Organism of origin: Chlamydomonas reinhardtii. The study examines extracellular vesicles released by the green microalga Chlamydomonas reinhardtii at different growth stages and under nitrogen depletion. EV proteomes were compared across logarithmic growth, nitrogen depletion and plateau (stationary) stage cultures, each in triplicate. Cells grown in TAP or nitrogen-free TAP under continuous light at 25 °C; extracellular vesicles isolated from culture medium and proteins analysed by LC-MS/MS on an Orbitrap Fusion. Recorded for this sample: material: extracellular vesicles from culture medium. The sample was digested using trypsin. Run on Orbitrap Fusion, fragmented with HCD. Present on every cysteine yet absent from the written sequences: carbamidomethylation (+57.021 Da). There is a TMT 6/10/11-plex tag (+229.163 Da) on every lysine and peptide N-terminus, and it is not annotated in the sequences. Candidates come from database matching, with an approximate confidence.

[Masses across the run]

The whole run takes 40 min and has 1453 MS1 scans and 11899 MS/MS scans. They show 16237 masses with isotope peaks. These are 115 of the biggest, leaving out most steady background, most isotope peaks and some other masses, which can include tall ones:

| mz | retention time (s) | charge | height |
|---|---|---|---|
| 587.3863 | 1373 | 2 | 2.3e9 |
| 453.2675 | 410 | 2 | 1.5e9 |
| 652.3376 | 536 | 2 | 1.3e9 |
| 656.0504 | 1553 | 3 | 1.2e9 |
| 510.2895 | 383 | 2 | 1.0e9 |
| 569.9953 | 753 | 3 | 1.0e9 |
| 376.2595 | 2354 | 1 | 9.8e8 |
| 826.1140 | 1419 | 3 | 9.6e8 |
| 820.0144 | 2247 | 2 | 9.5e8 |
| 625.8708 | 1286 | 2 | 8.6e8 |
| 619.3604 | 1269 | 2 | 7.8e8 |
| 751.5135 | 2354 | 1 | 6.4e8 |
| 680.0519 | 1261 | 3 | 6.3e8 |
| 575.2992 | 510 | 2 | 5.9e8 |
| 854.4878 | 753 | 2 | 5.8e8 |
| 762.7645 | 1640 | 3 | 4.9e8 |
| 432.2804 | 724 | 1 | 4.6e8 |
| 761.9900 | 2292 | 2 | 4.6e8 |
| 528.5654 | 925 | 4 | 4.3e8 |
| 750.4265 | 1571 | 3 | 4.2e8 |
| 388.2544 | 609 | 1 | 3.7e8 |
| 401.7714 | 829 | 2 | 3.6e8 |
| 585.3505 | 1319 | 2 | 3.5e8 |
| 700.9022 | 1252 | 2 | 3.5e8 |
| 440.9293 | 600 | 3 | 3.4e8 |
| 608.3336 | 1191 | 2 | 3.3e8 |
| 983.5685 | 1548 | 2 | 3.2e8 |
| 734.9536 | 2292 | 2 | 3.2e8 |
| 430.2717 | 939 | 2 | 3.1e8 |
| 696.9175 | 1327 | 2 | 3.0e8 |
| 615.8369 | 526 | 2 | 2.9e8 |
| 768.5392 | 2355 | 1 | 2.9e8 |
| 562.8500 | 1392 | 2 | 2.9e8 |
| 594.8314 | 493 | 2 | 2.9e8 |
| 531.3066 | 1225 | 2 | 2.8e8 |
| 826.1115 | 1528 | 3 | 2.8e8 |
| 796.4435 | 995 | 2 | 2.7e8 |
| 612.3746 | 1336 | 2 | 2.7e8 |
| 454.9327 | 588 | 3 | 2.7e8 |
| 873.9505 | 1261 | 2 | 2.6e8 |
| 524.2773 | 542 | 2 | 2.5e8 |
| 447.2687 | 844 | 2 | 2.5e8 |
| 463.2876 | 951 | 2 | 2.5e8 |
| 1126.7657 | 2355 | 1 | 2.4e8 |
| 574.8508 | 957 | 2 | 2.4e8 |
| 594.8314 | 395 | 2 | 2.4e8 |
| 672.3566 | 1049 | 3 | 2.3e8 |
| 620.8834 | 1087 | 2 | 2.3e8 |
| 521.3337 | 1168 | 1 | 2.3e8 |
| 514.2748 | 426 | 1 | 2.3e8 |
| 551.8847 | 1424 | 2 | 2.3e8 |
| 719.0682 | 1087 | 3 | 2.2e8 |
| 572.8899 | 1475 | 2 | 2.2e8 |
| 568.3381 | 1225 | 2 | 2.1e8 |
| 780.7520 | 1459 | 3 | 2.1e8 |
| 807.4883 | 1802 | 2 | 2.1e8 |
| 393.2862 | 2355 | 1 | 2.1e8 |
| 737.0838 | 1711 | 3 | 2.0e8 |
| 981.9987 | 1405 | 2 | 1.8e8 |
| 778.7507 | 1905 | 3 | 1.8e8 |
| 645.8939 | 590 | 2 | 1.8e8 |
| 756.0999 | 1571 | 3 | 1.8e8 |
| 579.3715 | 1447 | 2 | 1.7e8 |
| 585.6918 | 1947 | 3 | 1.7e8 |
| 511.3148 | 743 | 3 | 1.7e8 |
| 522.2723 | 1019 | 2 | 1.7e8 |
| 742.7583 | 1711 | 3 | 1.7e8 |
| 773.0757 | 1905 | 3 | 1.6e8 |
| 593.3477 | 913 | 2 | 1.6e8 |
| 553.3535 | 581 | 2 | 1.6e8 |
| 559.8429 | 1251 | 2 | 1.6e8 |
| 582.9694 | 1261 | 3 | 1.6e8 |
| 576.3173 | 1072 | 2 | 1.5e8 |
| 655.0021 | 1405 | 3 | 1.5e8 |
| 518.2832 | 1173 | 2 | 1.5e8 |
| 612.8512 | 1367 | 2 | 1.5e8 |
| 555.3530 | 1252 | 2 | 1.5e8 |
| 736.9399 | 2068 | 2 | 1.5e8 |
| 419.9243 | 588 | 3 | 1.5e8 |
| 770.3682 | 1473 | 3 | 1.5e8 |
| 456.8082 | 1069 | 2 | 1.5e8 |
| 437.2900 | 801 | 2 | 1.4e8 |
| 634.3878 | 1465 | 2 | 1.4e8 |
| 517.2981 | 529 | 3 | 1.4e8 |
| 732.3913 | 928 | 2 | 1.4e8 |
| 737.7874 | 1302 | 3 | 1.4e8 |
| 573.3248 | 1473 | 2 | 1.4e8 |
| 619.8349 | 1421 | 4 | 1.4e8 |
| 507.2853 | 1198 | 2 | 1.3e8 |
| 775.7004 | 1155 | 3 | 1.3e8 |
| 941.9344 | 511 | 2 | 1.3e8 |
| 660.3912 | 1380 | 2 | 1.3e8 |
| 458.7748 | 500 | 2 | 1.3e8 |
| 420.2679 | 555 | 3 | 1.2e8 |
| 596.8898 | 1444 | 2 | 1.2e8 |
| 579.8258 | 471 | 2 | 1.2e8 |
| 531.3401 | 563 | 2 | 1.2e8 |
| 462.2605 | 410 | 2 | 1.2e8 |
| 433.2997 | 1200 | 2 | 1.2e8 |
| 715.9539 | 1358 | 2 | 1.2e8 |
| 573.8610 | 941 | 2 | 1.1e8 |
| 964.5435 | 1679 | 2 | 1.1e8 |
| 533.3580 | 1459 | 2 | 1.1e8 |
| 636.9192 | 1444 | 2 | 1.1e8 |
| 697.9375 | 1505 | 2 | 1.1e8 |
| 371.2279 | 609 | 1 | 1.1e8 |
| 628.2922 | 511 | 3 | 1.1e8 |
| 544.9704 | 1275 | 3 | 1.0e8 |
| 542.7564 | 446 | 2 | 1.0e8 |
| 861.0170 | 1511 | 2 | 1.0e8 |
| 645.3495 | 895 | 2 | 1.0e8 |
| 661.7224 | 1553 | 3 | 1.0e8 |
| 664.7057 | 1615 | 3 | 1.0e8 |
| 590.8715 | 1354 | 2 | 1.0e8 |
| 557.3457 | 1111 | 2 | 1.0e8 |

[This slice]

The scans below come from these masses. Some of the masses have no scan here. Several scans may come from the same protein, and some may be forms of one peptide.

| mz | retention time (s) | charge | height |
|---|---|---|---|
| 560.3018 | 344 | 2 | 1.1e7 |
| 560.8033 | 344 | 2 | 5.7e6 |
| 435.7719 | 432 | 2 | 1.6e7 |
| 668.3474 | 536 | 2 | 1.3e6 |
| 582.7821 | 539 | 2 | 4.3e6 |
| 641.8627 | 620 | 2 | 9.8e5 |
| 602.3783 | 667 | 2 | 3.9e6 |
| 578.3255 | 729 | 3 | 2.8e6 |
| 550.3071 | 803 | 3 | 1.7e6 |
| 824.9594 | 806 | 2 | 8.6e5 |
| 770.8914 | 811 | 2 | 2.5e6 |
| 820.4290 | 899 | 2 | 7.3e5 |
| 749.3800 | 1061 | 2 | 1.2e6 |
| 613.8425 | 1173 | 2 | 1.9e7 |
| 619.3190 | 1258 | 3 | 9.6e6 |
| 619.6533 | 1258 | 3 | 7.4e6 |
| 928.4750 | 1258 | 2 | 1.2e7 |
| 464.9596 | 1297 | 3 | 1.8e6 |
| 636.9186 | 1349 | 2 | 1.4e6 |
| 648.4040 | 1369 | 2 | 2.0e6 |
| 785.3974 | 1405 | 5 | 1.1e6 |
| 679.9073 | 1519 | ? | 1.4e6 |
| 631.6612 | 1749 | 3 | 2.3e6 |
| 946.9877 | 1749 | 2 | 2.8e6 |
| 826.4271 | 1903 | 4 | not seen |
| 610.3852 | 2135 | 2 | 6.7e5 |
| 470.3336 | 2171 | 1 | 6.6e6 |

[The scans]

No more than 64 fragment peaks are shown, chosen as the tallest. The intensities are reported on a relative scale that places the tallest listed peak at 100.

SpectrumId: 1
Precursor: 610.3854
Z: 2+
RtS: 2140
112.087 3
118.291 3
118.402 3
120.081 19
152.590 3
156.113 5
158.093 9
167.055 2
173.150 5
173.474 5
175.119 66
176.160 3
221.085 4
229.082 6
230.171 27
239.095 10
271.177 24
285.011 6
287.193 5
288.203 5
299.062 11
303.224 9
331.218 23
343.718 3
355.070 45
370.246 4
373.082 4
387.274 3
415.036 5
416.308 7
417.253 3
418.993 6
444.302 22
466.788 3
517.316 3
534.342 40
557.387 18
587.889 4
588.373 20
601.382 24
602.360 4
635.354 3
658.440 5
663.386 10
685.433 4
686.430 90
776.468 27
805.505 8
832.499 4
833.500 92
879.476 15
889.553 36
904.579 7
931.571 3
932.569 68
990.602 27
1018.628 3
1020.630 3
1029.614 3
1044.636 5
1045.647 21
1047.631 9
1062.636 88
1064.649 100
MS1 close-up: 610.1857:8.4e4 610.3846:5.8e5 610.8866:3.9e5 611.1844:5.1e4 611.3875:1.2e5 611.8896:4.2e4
Top hit: TILEFVLR
Confidence: high
Also possible: none in contention
Protein: PAS domain-containing protein (CHLRE_08g362100v5, A0A2K3DGM5)
Labelled peaks: imm. R-NH3 at 112.087, imm. F at 120.081, y1-NH3 at 158.093, y1 at 175.119, whole tag at 230.171, y2-NH3 at 271.177, y2 at 288.203, a1 at 303.224, b1 at 331.218, y3-NH3 at 370.246, y3 at 387.274, a2 at 416.308, b2 at 444.302, y4-NH3 at 517.316, y4 at 534.342, b3 at 557.387, precursor-H2O^2 at 601.382, y5 at 663.386, b4 at 686.430, y6 at 776.468, a5 at 805.505, b5 at 833.500, y7 at 889.553, b6 at 932.569, b7 at 1045.647

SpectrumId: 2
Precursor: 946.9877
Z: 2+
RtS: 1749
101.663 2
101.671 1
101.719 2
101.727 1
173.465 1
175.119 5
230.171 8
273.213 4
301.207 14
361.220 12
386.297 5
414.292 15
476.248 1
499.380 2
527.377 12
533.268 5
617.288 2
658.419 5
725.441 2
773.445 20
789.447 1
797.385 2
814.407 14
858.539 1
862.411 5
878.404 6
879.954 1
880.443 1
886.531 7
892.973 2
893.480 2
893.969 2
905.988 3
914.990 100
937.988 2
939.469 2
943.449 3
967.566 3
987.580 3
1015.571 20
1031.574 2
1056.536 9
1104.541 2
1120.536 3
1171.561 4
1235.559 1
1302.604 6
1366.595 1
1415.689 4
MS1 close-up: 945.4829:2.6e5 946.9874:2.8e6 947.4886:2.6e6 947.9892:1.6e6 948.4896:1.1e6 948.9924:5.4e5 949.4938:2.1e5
Top hit: AILMDLEPGTM[Oxidation]DSVR
Confidence: high
Also possible: none in contention
Protein: Tubulin beta-1/beta-2 chain (TUBB1, P04690)
Labelled peaks: y1 at 175.119, whole tag at 230.171, a1 at 273.213, b1 at 301.207, y3 at 361.220, a2 at 386.297, b2 at 414.292, y4 at 476.248, a3 at 499.380, b3 at 527.377, b4 at 658.419, b5 at 773.445, y8-CH4SO at 814.407, a6 at 858.539, y8 at 878.404, b6 at 886.531, precursor-CH4SO^2 at 914.990, precursor-H2O^2 at 937.988, y9-CH4SO at 943.449, a7 at 987.580, b7 at 1015.571, y10-CH4SO at 1056.536, y10 at 1120.536, y11-CH4SO at 1171.561, y11 at 1235.559, y12-CH4SO at 1302.604, y12 at 1366.595, y13-CH4SO at 1415.689

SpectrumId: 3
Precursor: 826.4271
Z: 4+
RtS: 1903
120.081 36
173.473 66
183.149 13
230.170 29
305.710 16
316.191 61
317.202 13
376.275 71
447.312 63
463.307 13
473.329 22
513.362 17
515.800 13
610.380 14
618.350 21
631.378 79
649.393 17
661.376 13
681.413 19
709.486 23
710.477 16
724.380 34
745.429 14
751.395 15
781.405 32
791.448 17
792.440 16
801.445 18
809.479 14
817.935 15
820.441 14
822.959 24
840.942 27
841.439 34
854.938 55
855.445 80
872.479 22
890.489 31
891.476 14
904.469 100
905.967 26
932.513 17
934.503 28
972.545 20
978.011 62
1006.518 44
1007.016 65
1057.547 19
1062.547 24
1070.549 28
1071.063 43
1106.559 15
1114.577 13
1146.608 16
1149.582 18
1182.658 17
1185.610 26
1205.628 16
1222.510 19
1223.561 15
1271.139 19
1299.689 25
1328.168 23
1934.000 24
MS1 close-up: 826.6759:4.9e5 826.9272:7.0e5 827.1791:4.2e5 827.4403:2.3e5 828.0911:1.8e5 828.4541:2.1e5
Top hit: SGPYGQIFRPDNFVFGQTGAGNNW[Oxidation]AK
Confidence: medium
Also possible: none in contention
Protein: Tubulin beta-1/beta-2 chain (TUBB1, P04690), if the peptide is right
Labelled peaks: imm. F at 120.081, whole tag at 230.170, b1 at 317.202, y1 at 376.275, y2 at 447.312, b9^2 at 618.350, y3-H2O at 631.378, y3 at 649.393, b11^2 at 724.380, b12^2 at 781.405, b13^2 at 854.938, b13^2 isotope at 855.445, b14^2 at 904.469, b7 at 932.513, y6 at 934.503, b15^2 at 978.011, b16^2 at 1006.518, b16^2 isotope at 1007.016, y8 at 1062.547, b17^2 at 1070.549, b19^2 at 1149.582

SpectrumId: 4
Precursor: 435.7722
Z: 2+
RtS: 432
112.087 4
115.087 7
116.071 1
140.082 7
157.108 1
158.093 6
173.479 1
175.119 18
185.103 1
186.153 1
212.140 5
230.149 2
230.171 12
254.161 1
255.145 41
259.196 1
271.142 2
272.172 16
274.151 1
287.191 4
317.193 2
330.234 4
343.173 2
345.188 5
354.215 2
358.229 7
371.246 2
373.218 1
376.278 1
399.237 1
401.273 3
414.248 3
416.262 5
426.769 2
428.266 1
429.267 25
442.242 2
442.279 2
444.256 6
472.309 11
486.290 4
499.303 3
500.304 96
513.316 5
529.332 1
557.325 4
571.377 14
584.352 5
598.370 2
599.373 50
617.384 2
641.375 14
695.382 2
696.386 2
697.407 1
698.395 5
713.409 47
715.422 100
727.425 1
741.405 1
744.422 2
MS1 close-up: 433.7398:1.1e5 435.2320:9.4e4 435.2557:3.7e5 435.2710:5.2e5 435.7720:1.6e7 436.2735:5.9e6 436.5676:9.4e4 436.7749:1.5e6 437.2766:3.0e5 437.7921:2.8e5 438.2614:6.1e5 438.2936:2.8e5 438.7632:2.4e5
Top hit: GAAAVPR
Confidence: high
Also possible: none in contention
Protein: Polycystin cation channel PKD1/PKD2 domain-containing protein (CHLRE_13g569550v5, A0A2K3CZJ6)
Labelled peaks: imm. R-NH3 at 112.087, y1-H2O at 157.108, y1-NH3 at 158.093, y1 at 175.119, whole tag at 230.171, y2-H2O at 254.161, y2-NH3 at 255.145, a1 at 259.196, y2 at 272.172, b1 at 287.191, a2 at 330.234, y3-NH3 at 354.215, b2 at 358.229, a3 at 401.273, precursor-H2O^2 at 426.769, b3 at 429.267, y4 at 442.279, a4 at 472.309, b4 at 500.304, y5 at 513.316, a5 at 571.377, y6 at 584.352, b5 at 599.373

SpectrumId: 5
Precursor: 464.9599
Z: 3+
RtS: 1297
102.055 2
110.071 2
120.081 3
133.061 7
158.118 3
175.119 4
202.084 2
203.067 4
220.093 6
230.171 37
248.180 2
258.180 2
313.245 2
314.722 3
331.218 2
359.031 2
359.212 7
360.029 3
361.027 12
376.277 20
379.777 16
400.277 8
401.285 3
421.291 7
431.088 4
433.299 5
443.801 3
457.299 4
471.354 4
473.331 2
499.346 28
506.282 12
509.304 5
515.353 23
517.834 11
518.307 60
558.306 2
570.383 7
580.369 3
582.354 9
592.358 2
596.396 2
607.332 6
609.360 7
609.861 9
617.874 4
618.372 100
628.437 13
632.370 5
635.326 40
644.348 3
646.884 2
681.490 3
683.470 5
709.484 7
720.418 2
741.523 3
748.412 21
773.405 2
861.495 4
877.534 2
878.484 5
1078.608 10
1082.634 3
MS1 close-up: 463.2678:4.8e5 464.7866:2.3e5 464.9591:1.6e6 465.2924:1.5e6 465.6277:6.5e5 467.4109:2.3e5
Top hit: EFELIRK
Confidence: high
Also possible: none in contention
Protein: Large ribosomal subunit protein uL5 (RPL11, P50881)
Labelled peaks: imm. E at 102.055, imm. F at 120.081, whole tag at 230.171, y2-NH3^2 at 258.180, y3-NH3^2 at 314.722, a1 at 331.218, b1 at 359.212, y1 at 376.277, y4^2 at 379.777, b2 at 506.282, b6^2 at 509.304, y2-NH3 at 515.353, y6^2 at 517.834, a3 at 607.332, y3-NH3 at 628.437, b3 at 635.326, a4 at 720.418, y4-NH3 at 741.523, b4 at 748.412, b5 at 861.495

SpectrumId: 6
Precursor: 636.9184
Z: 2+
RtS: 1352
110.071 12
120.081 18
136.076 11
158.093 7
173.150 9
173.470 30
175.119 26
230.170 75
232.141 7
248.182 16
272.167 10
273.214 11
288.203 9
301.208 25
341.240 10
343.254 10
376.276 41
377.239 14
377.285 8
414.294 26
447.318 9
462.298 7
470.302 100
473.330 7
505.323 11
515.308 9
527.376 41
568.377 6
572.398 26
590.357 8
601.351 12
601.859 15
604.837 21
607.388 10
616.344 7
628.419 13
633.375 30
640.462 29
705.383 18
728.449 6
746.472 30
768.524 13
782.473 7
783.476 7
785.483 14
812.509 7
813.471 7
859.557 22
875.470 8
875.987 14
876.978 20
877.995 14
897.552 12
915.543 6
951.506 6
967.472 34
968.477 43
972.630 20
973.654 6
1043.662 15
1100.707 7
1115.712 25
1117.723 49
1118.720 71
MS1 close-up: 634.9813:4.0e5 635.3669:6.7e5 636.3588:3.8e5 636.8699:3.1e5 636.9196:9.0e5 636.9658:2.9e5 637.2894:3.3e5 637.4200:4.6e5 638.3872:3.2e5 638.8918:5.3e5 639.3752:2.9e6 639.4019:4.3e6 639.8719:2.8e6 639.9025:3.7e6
Top hit: ALLIQEK
Confidence: high
Also possible: none in contention
Protein: Centrosomal protein of 104 kDa (CHLRE_10g431150v5, A0A2K3D9W0)
Labelled peaks: whole tag at 230.170, a1 at 273.214, b1 at 301.208, y1 at 376.276, b2 at 414.294, y2 at 505.323, b3 at 527.376, y3-NH3 at 616.344, y3 at 633.375, b4 at 640.462, y4-H2O at 728.449, y4 at 746.472, b5 at 768.524, y5 at 859.557, b6 at 897.552, y6 at 972.630
Likely co-fragmented peptide: FVNDFDPNRPVK, 3+, precursor 636.02. Ions: y3 at 572.398, b3 at 590.357, b4 at 705.383, b6 at 967.472

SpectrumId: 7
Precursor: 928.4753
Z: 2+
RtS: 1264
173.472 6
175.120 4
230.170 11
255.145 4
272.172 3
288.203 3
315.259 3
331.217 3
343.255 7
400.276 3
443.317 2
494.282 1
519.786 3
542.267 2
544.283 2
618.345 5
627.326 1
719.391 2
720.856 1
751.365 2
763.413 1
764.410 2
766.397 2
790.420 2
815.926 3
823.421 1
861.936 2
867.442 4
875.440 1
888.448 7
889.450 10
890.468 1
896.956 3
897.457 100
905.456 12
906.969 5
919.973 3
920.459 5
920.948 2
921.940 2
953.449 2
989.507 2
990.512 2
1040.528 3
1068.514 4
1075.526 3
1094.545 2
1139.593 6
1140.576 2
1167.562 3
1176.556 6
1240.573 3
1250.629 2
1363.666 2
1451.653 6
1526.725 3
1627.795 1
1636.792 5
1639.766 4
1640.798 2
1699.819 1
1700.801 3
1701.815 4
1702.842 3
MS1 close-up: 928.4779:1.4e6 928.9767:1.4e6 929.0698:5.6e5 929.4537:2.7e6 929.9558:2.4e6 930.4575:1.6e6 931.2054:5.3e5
Top hit: TYGSQTPEFQALER
Confidence: fairly high
Also possible: none in contention
Protein: Polycystin cation channel PKD1/PKD2 domain-containing protein (CHLRE_13g569550v5, A0A2K3CZJ6)
Labelled peaks: y1 at 175.120, whole tag at 230.170, b1 at 331.217, b2 at 494.282, y6 at 763.413, b5 at 766.397, b6 at 867.442, y7-NH3 at 875.440, precursor-NH3^2 at 919.973, y8 at 989.507, y8 isotope at 990.512, b8-H2O at 1075.526

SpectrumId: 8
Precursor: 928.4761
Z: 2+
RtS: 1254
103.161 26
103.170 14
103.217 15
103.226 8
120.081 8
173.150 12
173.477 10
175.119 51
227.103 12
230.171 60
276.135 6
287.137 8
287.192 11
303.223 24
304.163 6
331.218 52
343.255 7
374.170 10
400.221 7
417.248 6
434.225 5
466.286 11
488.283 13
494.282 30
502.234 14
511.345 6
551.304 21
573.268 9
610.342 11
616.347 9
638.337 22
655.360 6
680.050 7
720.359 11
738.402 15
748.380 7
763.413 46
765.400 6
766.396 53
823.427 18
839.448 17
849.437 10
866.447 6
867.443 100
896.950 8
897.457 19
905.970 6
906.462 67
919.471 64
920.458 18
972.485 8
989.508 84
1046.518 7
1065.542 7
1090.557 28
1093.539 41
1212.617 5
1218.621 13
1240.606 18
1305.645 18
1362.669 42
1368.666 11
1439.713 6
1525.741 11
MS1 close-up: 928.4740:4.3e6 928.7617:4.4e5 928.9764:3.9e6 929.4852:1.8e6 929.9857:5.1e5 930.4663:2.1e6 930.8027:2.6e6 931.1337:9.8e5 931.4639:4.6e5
The same precursor as scan 7 and at about the same time. Shared peaks include scan 7's b1, b2, b5, b6, y1, y6 and y8.
Top hit: TYGSQTPEFQALER
Confidence: high
Also possible: none in contention
Protein: Polycystin cation channel PKD1/PKD2 domain-containing protein (CHLRE_13g569550v5, A0A2K3CZJ6)
Labelled peaks: imm. F at 120.081, y1 at 175.119, internal PE at 227.103, whole tag at 230.171, internal FQ at 276.135, y2-NH3 at 287.137, a1 at 303.223, y2 at 304.163, b1 at 331.218, internal PEF at 374.170, y3-NH3 at 400.221, y3 at 417.248, a2 at 466.286, y4 at 488.283, b2 at 494.282, internal PEFQ at 502.234, b3 at 551.304, internal PEFQA at 573.268, a4 at 610.342, y5 at 616.347, b4 at 638.337, a5 at 738.402, b5-H2O at 748.380, y6 at 763.413, b5 at 766.396, a6 at 839.448, b6-H2O at 849.437, b6 at 867.443, precursor-H2O^2 at 919.471, y8-NH3 at 972.485, y8 at 989.508, a8 at 1065.542, y9 at 1090.557, b8 at 1093.539, a9 at 1212.617, y10 at 1218.621, b9 at 1240.606, y11 at 1305.645, y12 at 1362.669, b10 at 1368.666, b11 at 1439.713, y13 at 1525.741

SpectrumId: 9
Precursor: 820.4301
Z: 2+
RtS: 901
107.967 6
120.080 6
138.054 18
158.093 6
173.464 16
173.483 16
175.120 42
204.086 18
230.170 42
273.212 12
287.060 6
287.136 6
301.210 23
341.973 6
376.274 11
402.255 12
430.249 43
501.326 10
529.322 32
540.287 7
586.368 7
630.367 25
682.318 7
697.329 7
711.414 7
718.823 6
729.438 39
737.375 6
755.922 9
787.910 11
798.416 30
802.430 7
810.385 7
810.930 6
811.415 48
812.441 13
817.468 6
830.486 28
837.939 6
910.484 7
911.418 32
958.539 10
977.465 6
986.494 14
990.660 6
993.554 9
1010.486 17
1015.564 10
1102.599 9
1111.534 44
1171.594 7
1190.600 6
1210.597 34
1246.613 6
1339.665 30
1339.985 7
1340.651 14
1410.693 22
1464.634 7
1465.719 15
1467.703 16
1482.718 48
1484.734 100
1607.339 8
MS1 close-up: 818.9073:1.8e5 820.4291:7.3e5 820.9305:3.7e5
Top hit: AEVTVTQGSSFER
Confidence: high
Also possible: none in contention
Protein: Polycystin cation channel PKD1/PKD2 domain-containing protein (CHLRE_13g569550v5, A0A2K3CZJ6)
Labelled peaks: imm. F at 120.080, y1-NH3 at 158.093, y1 at 175.120, whole tag at 230.170, a1 at 273.212, y2-NH3 at 287.136, b1 at 301.210, a2 at 402.255, b2 at 430.249, a3 at 501.326, b3 at 529.322, b4 at 630.367, y6 at 682.318, b5-H2O at 711.414, b5 at 729.438, y7 at 810.385, precursor-H2O^2 at 811.415, b6 at 830.486, y8 at 911.418, b7 at 958.539, y9 at 1010.486, b8 at 1015.564, b9 at 1102.599, y10 at 1111.534, b10-H2O at 1171.594, y11 at 1210.597, y12 at 1339.665, b12 at 1465.719

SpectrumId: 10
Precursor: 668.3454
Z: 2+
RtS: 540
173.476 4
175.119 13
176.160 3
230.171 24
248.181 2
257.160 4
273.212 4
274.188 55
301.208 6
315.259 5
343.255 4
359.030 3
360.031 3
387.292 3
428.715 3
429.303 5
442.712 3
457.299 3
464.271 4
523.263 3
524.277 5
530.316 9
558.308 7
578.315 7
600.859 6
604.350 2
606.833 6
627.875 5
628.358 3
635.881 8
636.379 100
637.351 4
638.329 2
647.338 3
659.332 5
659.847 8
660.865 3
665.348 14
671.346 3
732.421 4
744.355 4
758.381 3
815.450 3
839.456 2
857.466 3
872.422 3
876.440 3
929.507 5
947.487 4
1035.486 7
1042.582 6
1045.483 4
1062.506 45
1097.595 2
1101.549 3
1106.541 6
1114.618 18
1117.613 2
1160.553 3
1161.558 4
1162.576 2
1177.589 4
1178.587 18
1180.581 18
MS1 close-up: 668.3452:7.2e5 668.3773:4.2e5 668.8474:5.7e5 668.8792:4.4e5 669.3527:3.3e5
Top hit: AYNSPNADVR
Confidence: high
Also possible: none in contention
Protein: Centrosomal protein of 104 kDa (CHLRE_10g431150v5, A0A2K3D9W0)
Labelled peaks: y1 at 175.119, whole tag at 230.171, y2-NH3 at 257.160, a1 at 273.212, y2 at 274.188, b1 at 301.208, b2 at 464.271, b3 at 578.315, a4 at 637.351, b4-H2O at 647.338, b4 at 665.348, y6 at 671.346, y7 at 758.381, y8 at 872.422, b6 at 876.440, b7 at 947.487, y9 at 1035.486, b8-NH3 at 1045.483, b8 at 1062.506

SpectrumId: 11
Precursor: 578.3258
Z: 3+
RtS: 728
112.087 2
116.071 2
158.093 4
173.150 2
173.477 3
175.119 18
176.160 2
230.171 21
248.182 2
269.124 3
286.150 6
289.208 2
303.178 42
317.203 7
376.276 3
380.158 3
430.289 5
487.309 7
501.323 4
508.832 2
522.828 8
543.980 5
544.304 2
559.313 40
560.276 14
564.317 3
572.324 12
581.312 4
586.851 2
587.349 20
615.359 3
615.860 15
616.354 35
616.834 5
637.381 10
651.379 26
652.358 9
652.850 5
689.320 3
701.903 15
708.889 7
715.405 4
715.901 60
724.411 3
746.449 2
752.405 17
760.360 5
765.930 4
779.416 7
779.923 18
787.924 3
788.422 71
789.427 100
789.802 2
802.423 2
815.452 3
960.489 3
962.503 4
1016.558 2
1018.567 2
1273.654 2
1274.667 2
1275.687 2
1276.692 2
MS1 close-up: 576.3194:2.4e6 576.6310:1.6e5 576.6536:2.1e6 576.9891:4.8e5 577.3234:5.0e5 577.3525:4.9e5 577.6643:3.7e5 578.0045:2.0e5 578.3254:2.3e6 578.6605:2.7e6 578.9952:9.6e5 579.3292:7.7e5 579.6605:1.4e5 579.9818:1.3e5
Top hit: SLADKAEGAEQR
Confidence: high
Also possible: none in contention
Protein: PAS domain-containing protein (CHLRE_08g362100v5, A0A2K3DGM5)
Labelled peaks: imm. R-NH3 at 112.087, y1-NH3 at 158.093, y1 at 175.119, whole tag at 230.171, y2-NH3 at 286.150, a1 at 289.208, y2 at 303.178, b1 at 317.203, b2 at 430.289, b5^2 at 487.309, b3 at 501.323, b6^2 at 522.828, y8^2 at 559.313, y5 at 560.276, precursor-H2O^3 at 572.324, b7^2 at 587.349, b8^2 at 615.860, b4 at 616.354, b9^2 at 651.379, y6 at 689.320, y11^2 at 708.889, b10^2 at 715.901, y7 at 760.360, b11^2 at 779.923

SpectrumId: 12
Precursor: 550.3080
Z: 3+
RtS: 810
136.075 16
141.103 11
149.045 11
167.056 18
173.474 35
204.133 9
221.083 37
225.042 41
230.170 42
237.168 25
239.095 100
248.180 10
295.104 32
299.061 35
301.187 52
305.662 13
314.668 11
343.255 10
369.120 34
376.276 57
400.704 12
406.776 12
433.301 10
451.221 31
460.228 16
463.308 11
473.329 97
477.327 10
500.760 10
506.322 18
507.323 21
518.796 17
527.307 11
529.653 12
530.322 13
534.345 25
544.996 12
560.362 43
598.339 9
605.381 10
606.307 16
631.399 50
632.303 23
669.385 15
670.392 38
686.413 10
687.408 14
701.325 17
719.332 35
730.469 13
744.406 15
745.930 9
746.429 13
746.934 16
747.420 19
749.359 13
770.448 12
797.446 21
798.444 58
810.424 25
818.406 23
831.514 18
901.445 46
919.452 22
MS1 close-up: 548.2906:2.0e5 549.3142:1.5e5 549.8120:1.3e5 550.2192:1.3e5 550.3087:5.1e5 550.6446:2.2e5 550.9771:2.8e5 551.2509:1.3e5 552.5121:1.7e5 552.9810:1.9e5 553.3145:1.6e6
Top hit: NAGCSVTVASPK
Confidence: high
Also possible: none in contention
Protein: DJ-1/PfpI domain-containing protein (CHLRE_10g428950v5, A0A2K3D9Q4)
Labelled peaks: whole tag at 230.170, y2^2 at 237.168, y1 at 376.276, y2 at 473.329, y3 at 560.362, y4 at 631.399, b4 at 632.303, b5-H2O at 701.325, b5 at 719.332, y5 at 730.469, b6 at 818.406, y6 at 831.514, b7-H2O at 901.445, b7 at 919.452

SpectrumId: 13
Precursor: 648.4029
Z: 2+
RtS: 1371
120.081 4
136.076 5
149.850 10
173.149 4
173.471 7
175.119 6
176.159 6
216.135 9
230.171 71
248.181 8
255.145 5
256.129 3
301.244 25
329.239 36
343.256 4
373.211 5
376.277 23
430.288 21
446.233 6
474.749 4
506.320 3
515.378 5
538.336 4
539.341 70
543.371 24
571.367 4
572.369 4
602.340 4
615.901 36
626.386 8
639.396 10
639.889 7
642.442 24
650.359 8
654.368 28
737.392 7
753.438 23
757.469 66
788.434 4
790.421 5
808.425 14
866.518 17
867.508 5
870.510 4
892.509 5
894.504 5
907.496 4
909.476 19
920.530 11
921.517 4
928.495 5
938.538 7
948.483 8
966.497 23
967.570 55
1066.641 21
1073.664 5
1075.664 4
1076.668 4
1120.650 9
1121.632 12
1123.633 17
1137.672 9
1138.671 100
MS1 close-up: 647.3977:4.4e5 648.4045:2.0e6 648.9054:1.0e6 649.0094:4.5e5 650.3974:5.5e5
Top hit: VTLVDYK
Confidence: high
Also possible: none in contention
Protein: tRNA (guanine-N(7)-)-methyltransferase non-catalytic subunit (CHLRE_08g374800v5, A0A2K3DHL4)
Labelled peaks: imm. Y at 136.076, whole tag at 230.171, a1 at 301.244, b1 at 329.239, y1 at 376.277, b2 at 430.288, a3 at 515.378, y2 at 539.341, b3 at 543.371, precursor-H2O^2 at 639.396, precursor-NH3^2 at 639.889, b4 at 642.442, y3 at 654.368, y4 at 753.438, b5 at 757.469, y5 at 866.518, b6 at 920.530, y6 at 967.570

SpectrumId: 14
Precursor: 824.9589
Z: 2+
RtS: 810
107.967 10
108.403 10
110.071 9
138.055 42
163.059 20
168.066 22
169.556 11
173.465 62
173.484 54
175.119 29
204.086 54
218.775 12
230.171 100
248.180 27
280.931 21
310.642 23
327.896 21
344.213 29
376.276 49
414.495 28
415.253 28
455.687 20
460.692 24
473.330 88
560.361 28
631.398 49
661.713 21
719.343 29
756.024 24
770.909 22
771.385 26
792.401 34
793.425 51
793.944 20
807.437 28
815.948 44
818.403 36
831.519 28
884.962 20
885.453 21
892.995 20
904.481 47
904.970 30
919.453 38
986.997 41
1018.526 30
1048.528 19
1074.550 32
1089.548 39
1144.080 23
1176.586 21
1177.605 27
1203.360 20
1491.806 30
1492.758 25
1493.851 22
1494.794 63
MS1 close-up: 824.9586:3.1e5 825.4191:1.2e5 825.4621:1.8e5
Same neutral mass as scan 12, in a different charge state and at about the same time. Shared peaks include scan 12's b5, b6, b7, y1, y2, y3, y4 and y6.
Top hit: NAGCSVTVASPK
Confidence: high
Also possible: none in contention
Protein: DJ-1/PfpI domain-containing protein (CHLRE_10g428950v5, A0A2K3D9Q4)
Labelled peaks: whole tag at 230.171, b1 at 344.213, y1 at 376.276, b2 at 415.253, y2 at 473.330, y3 at 560.361, y4 at 631.398, b5 at 719.343, precursor-H2O^2 at 815.948, b6 at 818.403, y6 at 831.519, b7 at 919.453, b8 at 1018.526, b9 at 1089.548, b10 at 1176.586

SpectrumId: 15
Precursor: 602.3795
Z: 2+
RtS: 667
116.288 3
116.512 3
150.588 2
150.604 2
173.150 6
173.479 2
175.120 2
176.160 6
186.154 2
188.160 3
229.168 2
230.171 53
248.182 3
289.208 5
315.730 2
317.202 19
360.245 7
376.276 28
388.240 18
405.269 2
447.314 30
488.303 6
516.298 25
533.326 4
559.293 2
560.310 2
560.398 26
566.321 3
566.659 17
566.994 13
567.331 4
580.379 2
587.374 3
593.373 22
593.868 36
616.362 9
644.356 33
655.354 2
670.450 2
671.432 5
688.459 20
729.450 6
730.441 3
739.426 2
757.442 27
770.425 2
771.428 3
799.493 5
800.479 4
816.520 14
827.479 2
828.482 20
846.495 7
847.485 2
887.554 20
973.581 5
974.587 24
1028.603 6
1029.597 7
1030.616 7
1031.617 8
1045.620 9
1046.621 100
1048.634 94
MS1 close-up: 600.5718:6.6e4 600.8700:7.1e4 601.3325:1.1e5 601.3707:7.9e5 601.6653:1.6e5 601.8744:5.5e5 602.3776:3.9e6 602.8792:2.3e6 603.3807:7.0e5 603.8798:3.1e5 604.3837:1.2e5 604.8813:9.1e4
Top hit: SAQQLAK
Confidence: high
Also possible: none in contention
Protein: PAS domain-containing protein (CHLRE_08g362100v5, A0A2K3DGM5)
Labelled peaks: whole tag at 230.171, a1 at 289.208, b1 at 317.202, a2 at 360.245, y1 at 376.276, b2 at 388.240, y2 at 447.314, a3 at 488.303, b3 at 516.298, y3 at 560.398, precursor-H2O^2 at 593.373, precursor-NH3^2 at 593.868, a4 at 616.362, b4 at 644.356, y4-H2O at 670.450, y4-NH3 at 671.432, y4 at 688.459, a5 at 729.450, b5-H2O at 739.426, b5 at 757.442, y5-NH3 at 799.493, a6 at 800.479, y5 at 816.520, b6 at 828.482, y6 at 887.554

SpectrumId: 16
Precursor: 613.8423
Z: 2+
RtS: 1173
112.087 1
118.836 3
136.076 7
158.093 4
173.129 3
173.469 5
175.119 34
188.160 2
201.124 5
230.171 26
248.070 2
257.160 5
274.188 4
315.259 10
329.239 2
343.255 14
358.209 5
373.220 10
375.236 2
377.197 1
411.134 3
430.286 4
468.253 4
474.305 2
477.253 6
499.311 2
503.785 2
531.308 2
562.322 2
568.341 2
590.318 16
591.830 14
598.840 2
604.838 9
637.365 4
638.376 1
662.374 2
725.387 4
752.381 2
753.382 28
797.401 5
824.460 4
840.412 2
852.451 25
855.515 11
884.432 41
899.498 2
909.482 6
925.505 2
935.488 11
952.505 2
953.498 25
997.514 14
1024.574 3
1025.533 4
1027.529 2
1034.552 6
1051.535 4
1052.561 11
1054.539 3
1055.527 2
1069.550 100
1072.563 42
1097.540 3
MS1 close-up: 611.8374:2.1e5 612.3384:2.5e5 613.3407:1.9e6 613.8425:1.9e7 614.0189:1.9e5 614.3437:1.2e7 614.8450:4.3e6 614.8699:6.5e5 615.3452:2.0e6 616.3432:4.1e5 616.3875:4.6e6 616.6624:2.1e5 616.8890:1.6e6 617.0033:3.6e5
Top hit: ISCYVTVR
Confidence: high
Also possible: none in contention
Protein: Large ribosomal subunit protein uL5 (RPL11, P50881)
Labelled peaks: imm. R-NH3 at 112.087, imm. Y at 136.076, y1-NH3 at 158.093, internal VT-CO at 173.129, y1 at 175.119, internal VT at 201.124, whole tag at 230.171, internal SC at 248.070, y2-NH3 at 257.160, y2 at 274.188, a1 at 315.259, b1 at 343.255, y3-NH3 at 358.209, y3 at 375.236, internal SCY at 411.134, b2 at 430.286, y4 at 474.305, a3 at 562.322, b3 at 590.318, precursor-H2O^2 at 604.838, y5 at 637.365, a4 at 725.387, b4 at 753.382, y6 at 797.401, a5 at 824.460, b5 at 852.451, y7 at 884.432, a6 at 925.505, b6-H2O at 935.488, b6 at 953.498, a7 at 1024.574, b7-H2O at 1034.552, b7 at 1052.561

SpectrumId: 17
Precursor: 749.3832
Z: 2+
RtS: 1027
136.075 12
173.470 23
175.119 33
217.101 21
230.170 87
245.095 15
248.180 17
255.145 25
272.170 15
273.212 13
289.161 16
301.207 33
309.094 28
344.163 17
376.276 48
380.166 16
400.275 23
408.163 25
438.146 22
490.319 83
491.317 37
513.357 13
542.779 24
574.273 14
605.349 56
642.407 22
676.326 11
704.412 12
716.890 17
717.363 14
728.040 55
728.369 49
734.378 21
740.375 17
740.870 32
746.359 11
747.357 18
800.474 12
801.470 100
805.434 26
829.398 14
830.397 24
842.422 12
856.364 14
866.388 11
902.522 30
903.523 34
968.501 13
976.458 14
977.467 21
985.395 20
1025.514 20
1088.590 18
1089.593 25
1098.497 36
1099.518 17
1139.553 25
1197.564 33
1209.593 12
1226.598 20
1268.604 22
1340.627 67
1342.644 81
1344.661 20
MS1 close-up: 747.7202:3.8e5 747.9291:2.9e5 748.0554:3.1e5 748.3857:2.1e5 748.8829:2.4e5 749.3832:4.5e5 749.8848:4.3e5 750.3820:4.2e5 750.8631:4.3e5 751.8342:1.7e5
Top hit: AVLEM[Dioxidation]YGNSPR
Confidence: fairly high
Also possible: none in contention
Protein: PAS domain-containing protein (CHLRE_08g362100v5, A0A2K3DGM5)
Labelled peaks: imm. Y at 136.075, y1 at 175.119, whole tag at 230.170, y2-NH3 at 255.145, y2 at 272.170, a1 at 273.212, b1 at 301.207, b2 at 400.275, b3 at 513.357, b4 at 642.407, precursor-H2O^2 at 740.375, precursor-NH3^2 at 740.870, b5 at 805.434, y7 at 856.364, b6 at 968.501, y8 at 985.395, b7 at 1025.514, y9 at 1098.497, b8 at 1139.553, y10 at 1197.564, b9 at 1226.598

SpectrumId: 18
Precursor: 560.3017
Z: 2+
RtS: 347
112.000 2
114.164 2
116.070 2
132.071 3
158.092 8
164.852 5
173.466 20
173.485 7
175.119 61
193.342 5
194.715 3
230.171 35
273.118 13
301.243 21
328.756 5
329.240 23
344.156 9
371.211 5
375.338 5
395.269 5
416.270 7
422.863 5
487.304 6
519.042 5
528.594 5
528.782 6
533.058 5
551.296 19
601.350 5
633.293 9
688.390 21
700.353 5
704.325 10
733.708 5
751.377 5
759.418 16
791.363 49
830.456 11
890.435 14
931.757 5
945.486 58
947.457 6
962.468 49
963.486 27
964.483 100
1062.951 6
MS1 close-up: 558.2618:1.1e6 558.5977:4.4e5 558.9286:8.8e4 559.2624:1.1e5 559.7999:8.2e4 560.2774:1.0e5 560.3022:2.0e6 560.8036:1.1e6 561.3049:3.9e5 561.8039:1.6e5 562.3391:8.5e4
Top hit: VSAGGSAADR
Confidence: high
Also possible: none in contention
Protein: Polycystin cation channel PKD1/PKD2 domain-containing protein (CHLRE_13g569550v5, A0A2K3CZJ6)
Labelled peaks: y1-NH3 at 158.092, y1 at 175.119, whole tag at 230.171, y2-NH3 at 273.118, a1 at 301.243, b1 at 329.240, y3-NH3 at 344.156, b2 at 416.270, b3 at 487.304, precursor-H2O^2 at 551.296, b5 at 601.350, y7 at 633.293, b6 at 688.390, y8 at 704.325, b7 at 759.418, y9 at 791.363, b8 at 830.456, b9 at 945.486

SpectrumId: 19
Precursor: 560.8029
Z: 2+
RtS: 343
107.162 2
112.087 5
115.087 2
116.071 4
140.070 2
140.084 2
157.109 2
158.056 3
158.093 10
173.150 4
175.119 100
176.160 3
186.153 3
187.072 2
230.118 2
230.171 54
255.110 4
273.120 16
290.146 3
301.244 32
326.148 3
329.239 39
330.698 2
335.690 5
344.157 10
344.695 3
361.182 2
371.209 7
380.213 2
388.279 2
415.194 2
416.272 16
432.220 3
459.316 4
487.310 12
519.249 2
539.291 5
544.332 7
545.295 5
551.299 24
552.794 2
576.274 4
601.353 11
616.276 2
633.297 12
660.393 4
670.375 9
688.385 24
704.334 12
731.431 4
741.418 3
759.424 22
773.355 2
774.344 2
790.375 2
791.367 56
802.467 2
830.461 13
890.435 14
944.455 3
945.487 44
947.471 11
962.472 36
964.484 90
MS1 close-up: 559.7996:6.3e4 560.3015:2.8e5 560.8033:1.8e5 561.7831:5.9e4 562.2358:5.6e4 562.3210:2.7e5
Top hit: VSAGGSAADR with an M+1 precursor
Confidence: high
Also possible: none in contention
Protein: Polycystin cation channel PKD1/PKD2 domain-containing protein (CHLRE_13g569550v5, A0A2K3CZJ6)
Labelled peaks: imm. R-NH3 at 112.087, y1-H2O at 157.109, y1-NH3 at 158.093, y1 at 175.119, internal AD at 187.072, whole tag at 230.171, y2-NH3 at 273.120, y2 at 290.146, a1 at 301.244, b1 at 329.239, y3-NH3 at 344.157, y3 at 361.182, a2 at 388.279, y4-NH3 at 415.194, b2 at 416.272, y4 at 432.220, a3 at 459.316, b3 at 487.310, y5 at 519.249, b4 at 544.332, precursor-H2O^2 at 551.299, y6 at 576.274, b5 at 601.353, y7-NH3 at 616.276, y7 at 633.297, a6 at 660.393, b6-H2O at 670.375, b6 at 688.385, y8 at 704.334, a7 at 731.431, b7-H2O at 741.418, b7 at 759.424, y9-H2O at 773.355, y9-NH3 at 774.344, y9 at 791.367, a8 at 802.467, b8 at 830.461, b9 at 945.487

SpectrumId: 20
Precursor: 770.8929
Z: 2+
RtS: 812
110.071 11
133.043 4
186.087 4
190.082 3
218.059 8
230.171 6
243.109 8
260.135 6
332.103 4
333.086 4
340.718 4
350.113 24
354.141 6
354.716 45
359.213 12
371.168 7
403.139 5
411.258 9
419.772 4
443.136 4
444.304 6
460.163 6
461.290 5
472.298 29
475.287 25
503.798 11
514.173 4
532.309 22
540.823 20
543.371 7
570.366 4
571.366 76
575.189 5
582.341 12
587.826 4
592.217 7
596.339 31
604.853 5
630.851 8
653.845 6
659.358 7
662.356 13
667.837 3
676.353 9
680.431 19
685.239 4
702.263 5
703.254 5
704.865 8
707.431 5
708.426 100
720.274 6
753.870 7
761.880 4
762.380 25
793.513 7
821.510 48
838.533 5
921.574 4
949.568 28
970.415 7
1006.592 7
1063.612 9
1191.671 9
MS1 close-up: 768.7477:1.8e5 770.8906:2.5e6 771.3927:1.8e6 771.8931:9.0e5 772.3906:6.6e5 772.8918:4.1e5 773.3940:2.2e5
Top hit: EIVHIQGGQCGN
Confidence: high
Also possible: none in contention
Protein: Tubulin beta-1/beta-2 chain (TUBB1, P04690)
Labelled peaks: imm. H at 110.071, imm. C(cam) at 133.043, internal QG at 186.087, y2 at 190.082, internal CG at 218.059, whole tag at 230.171, internal QGG at 243.109, y3-H2O at 332.103, y3-NH3 at 333.086, y3 at 350.113, b1 at 359.213, internal QGGQ at 371.168, internal GGQC at 403.139, a2 at 444.304, y4-H2O at 460.163, b2 at 472.298, b6^2 at 475.287, b7^2 at 503.798, b8^2 at 532.309, a3 at 543.371, b3 at 571.366, y6-NH3 at 575.189, b9-NH3^2 at 587.826, y6 at 592.217, b9^2 at 596.339, b10-NH3^2 at 667.837, b10^2 at 676.353, a4 at 680.431, y7-NH3 at 703.254, b11^2 at 704.865, b4 at 708.426, y7 at 720.274, precursor-H2O^2 at 761.880, precursor-NH3^2 at 762.380, a5 at 793.513, b5 at 821.510, a6 at 921.574, b6 at 949.568, y9 at 970.415, b7 at 1006.592, b8 at 1063.612, b9 at 1191.671

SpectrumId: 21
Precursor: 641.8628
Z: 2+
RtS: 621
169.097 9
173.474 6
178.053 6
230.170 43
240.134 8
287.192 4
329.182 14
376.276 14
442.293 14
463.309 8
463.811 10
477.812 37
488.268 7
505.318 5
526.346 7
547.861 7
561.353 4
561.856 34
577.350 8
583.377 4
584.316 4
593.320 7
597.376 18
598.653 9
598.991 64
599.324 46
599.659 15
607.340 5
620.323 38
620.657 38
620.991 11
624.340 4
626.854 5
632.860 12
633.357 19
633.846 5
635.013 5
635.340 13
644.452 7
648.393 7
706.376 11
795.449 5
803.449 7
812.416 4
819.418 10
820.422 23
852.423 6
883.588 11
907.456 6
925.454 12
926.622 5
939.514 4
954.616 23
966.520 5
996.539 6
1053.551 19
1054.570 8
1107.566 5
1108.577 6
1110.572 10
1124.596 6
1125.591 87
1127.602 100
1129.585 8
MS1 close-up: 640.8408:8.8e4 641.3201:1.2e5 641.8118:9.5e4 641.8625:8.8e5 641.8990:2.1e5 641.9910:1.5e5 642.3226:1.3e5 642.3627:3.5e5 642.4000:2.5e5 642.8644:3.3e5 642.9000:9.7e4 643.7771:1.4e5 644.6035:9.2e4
Top hit: GGGSFANSK
Confidence: high
Also possible: none in contention
Protein: PAS domain-containing protein (CHLRE_08g362100v5, A0A2K3DGM5)
Labelled peaks: whole tag at 230.170, b1 at 287.192, y1 at 376.276, y2 at 463.309, b4 at 488.268, y3 at 577.350, a5 at 607.340, precursor-H2O^2 at 632.860, precursor-NH3^2 at 633.357, b5 at 635.340, y4 at 648.393, b6 at 706.376, y5 at 795.449, b7 at 820.422, b8 at 907.456, y7 at 939.514, y8 at 996.539

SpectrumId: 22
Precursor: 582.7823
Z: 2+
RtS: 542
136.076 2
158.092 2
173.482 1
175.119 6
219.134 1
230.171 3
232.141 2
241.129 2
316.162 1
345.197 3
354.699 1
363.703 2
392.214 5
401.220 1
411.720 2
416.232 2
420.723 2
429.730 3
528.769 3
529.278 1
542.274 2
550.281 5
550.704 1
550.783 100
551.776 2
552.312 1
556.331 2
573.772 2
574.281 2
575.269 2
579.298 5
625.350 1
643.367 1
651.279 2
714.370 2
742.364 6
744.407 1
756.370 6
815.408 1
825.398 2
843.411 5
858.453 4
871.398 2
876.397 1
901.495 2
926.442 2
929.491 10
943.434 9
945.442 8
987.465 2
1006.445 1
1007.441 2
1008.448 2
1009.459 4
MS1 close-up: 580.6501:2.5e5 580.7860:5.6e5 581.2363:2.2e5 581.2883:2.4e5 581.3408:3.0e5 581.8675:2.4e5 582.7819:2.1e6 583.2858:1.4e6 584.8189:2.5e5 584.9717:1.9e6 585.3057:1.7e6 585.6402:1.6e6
Top hit: DAYYTM[Oxidation]R
Confidence: fairly high
Also possible: none in contention
Protein: PAS domain-containing protein (CHLRE_08g362100v5, A0A2K3DGM5)
Labelled peaks: imm. Y at 136.076, y1-NH3 at 158.092, y1 at 175.119, whole tag at 230.171, b1 at 345.197, b2 at 416.232, precursor-CH4SO^2 at 550.783, precursor-H2O^2 at 573.772, b3 at 579.298, a4 at 714.370, b4 at 742.364, y6-CH4SO at 756.370, b5-H2O at 825.398, b5 at 843.411, b6-CH4SO at 926.442

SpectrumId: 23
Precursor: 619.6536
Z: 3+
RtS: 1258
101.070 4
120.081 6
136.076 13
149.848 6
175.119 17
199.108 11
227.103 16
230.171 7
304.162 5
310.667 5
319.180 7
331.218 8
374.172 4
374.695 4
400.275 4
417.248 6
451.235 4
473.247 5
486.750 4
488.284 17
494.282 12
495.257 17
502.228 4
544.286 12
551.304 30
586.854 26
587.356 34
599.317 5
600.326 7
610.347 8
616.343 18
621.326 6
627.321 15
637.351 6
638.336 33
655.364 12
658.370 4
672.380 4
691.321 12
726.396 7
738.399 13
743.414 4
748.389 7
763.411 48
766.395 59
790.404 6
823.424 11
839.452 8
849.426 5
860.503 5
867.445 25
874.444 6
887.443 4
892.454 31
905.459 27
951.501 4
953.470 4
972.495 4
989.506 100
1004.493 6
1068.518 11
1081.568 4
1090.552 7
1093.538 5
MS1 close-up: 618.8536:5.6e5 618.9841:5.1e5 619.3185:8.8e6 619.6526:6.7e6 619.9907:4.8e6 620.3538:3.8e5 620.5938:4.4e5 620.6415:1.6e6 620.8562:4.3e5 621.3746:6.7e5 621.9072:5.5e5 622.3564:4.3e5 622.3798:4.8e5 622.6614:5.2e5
Top hit: TYGSQTPEFQALER with an M+1 precursor
Confidence: high
Also possible: none in contention
Protein: Polycystin cation channel PKD1/PKD2 domain-containing protein (CHLRE_13g569550v5, A0A2K3CZJ6)
Labelled peaks: imm. Q at 101.070, imm. F at 120.081, imm. Y at 136.076, y1 at 175.119, internal TP at 199.108, internal PE at 227.103, whole tag at 230.171, y2 at 304.162, b1 at 331.218, internal PEF at 374.172, y3 at 417.248, y4 at 488.284, b2 at 494.282, y8^2 at 495.257, internal PEFQ at 502.228, b3 at 551.304, y5-NH3 at 599.317, y5 at 616.343, b4 at 638.336, a5 at 738.399, b5-H2O at 748.389, y6 at 763.411, b5 at 766.395, a6 at 839.452, b6-H2O at 849.426, b6 at 867.445, y7-H2O at 874.444, y7 at 892.454, y8 at 989.506, y9 at 1090.552, b8 at 1093.538

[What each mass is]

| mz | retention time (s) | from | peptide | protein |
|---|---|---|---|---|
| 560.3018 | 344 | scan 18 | VSAGGSAADR | Polycystin cation channel PKD1/PKD2 domain-containing protein (A0A2K3CZJ6) |
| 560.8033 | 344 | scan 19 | VSAGGSAADR with an M+1 precursor | Polycystin cation channel PKD1/PKD2 domain-containing protein (A0A2K3CZJ6) |
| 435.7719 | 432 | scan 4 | GAAAVPR | Polycystin cation channel PKD1/PKD2 domain-containing protein (A0A2K3CZJ6) |
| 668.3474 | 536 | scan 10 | AYNSPNADVR | Centrosomal protein of 104 kDa (A0A2K3D9W0) |
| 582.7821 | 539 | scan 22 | DAYYTM[Oxidation]R | PAS domain-containing protein (A0A2K3DGM5) |
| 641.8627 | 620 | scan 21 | GGGSFANSK | PAS domain-containing protein (A0A2K3DGM5) |
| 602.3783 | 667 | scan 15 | SAQQLAK | PAS domain-containing protein (A0A2K3DGM5) |
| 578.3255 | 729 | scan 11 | SLADKAEGAEQR | PAS domain-containing protein (A0A2K3DGM5) |
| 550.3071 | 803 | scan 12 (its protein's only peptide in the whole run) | NAGCSVTVASPK | DJ-1/PfpI domain-containing protein (A0A2K3D9Q4) (rests on one peptide) |
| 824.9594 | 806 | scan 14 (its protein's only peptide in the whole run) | NAGCSVTVASPK | DJ-1/PfpI domain-containing protein (A0A2K3D9Q4) (rests on one peptide) |
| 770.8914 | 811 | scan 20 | EIVHIQGGQCGN | TUBB1 |
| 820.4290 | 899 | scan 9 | AEVTVTQGSSFER | Polycystin cation channel PKD1/PKD2 domain-containing protein (A0A2K3CZJ6) |
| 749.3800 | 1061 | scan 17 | AVLEM[Dioxidation]YGNSPR | PAS domain-containing protein (A0A2K3DGM5) |
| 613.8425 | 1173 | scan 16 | ISCYVTVR | RPL11 |
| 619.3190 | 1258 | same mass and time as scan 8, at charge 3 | TYGSQTPEFQALER | Polycystin cation channel PKD1/PKD2 domain-containing protein (A0A2K3CZJ6) |
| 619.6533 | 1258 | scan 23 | TYGSQTPEFQALER with an M+1 precursor | Polycystin cation channel PKD1/PKD2 domain-containing protein (A0A2K3CZJ6) |
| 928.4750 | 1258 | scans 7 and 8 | TYGSQTPEFQALER | Polycystin cation channel PKD1/PKD2 domain-containing protein (A0A2K3CZJ6) |
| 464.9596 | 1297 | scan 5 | EFELIRK | RPL11 |
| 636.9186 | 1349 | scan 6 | ALLIQEK | Centrosomal protein of 104 kDa (A0A2K3D9W0) |
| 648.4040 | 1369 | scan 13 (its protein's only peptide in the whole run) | VTLVDYK | tRNA (guanine-N(7)-)-methyltransferase non-catalytic subunit (A0A2K3DHL4) (rests on one peptide) |
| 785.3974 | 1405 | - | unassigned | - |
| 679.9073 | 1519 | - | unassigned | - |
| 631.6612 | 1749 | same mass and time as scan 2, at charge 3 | AILMDLEPGTM[Oxidation]DSVR | TUBB1 |
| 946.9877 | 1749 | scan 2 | AILMDLEPGTM[Oxidation]DSVR | TUBB1 |
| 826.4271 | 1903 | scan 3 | SGPYGQIFRPDNFVFGQTGAGNNW[Oxidation]AK (uncertain) | TUBB1, if the peptide is right |
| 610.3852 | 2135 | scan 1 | TILEFVLR | PAS domain-containing protein (A0A2K3DGM5) |
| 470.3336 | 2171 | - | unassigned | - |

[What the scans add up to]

- Scans 1, 11, 15, 17, 21 and 22: 6 peptides of PAS domain-containing protein (CHLRE_08g362100v5, A0A2K3DGM5). These scans cover residues 544-554, 860-867, 2163-2169, 2496-2502, 2578-2589 and 2838-2846 of its 2848 residues.
- Scans 2 and 20: 2 peptides of Tubulin beta-1/beta-2 chain (TUBB1, P04690). These scans cover residues 3-14 and 63-77 of its 443 residues. Scan 3 may belong here too.
- Scans 4, 7, 8, 9, 18, 19 and 23: 4 peptides of Polycystin cation channel PKD1/PKD2 domain-containing protein (CHLRE_13g569550v5, A0A2K3CZJ6). These scans cover residues 1358-1364, 1712-1724, 3695-3708 and 4369-4378 of its 4408 residues.
- Scans 5 and 16: 2 peptides of Large ribosomal subunit protein uL5 (RPL11, P50881). These scans cover residues 57-64 and 80-86 of its 170 residues.
- Scans 6 and 10: 2 peptides of Centrosomal protein of 104 kDa (CHLRE_10g431150v5, A0A2K3D9W0). These scans cover residues 638-647 and 837-843 of its 862 residues.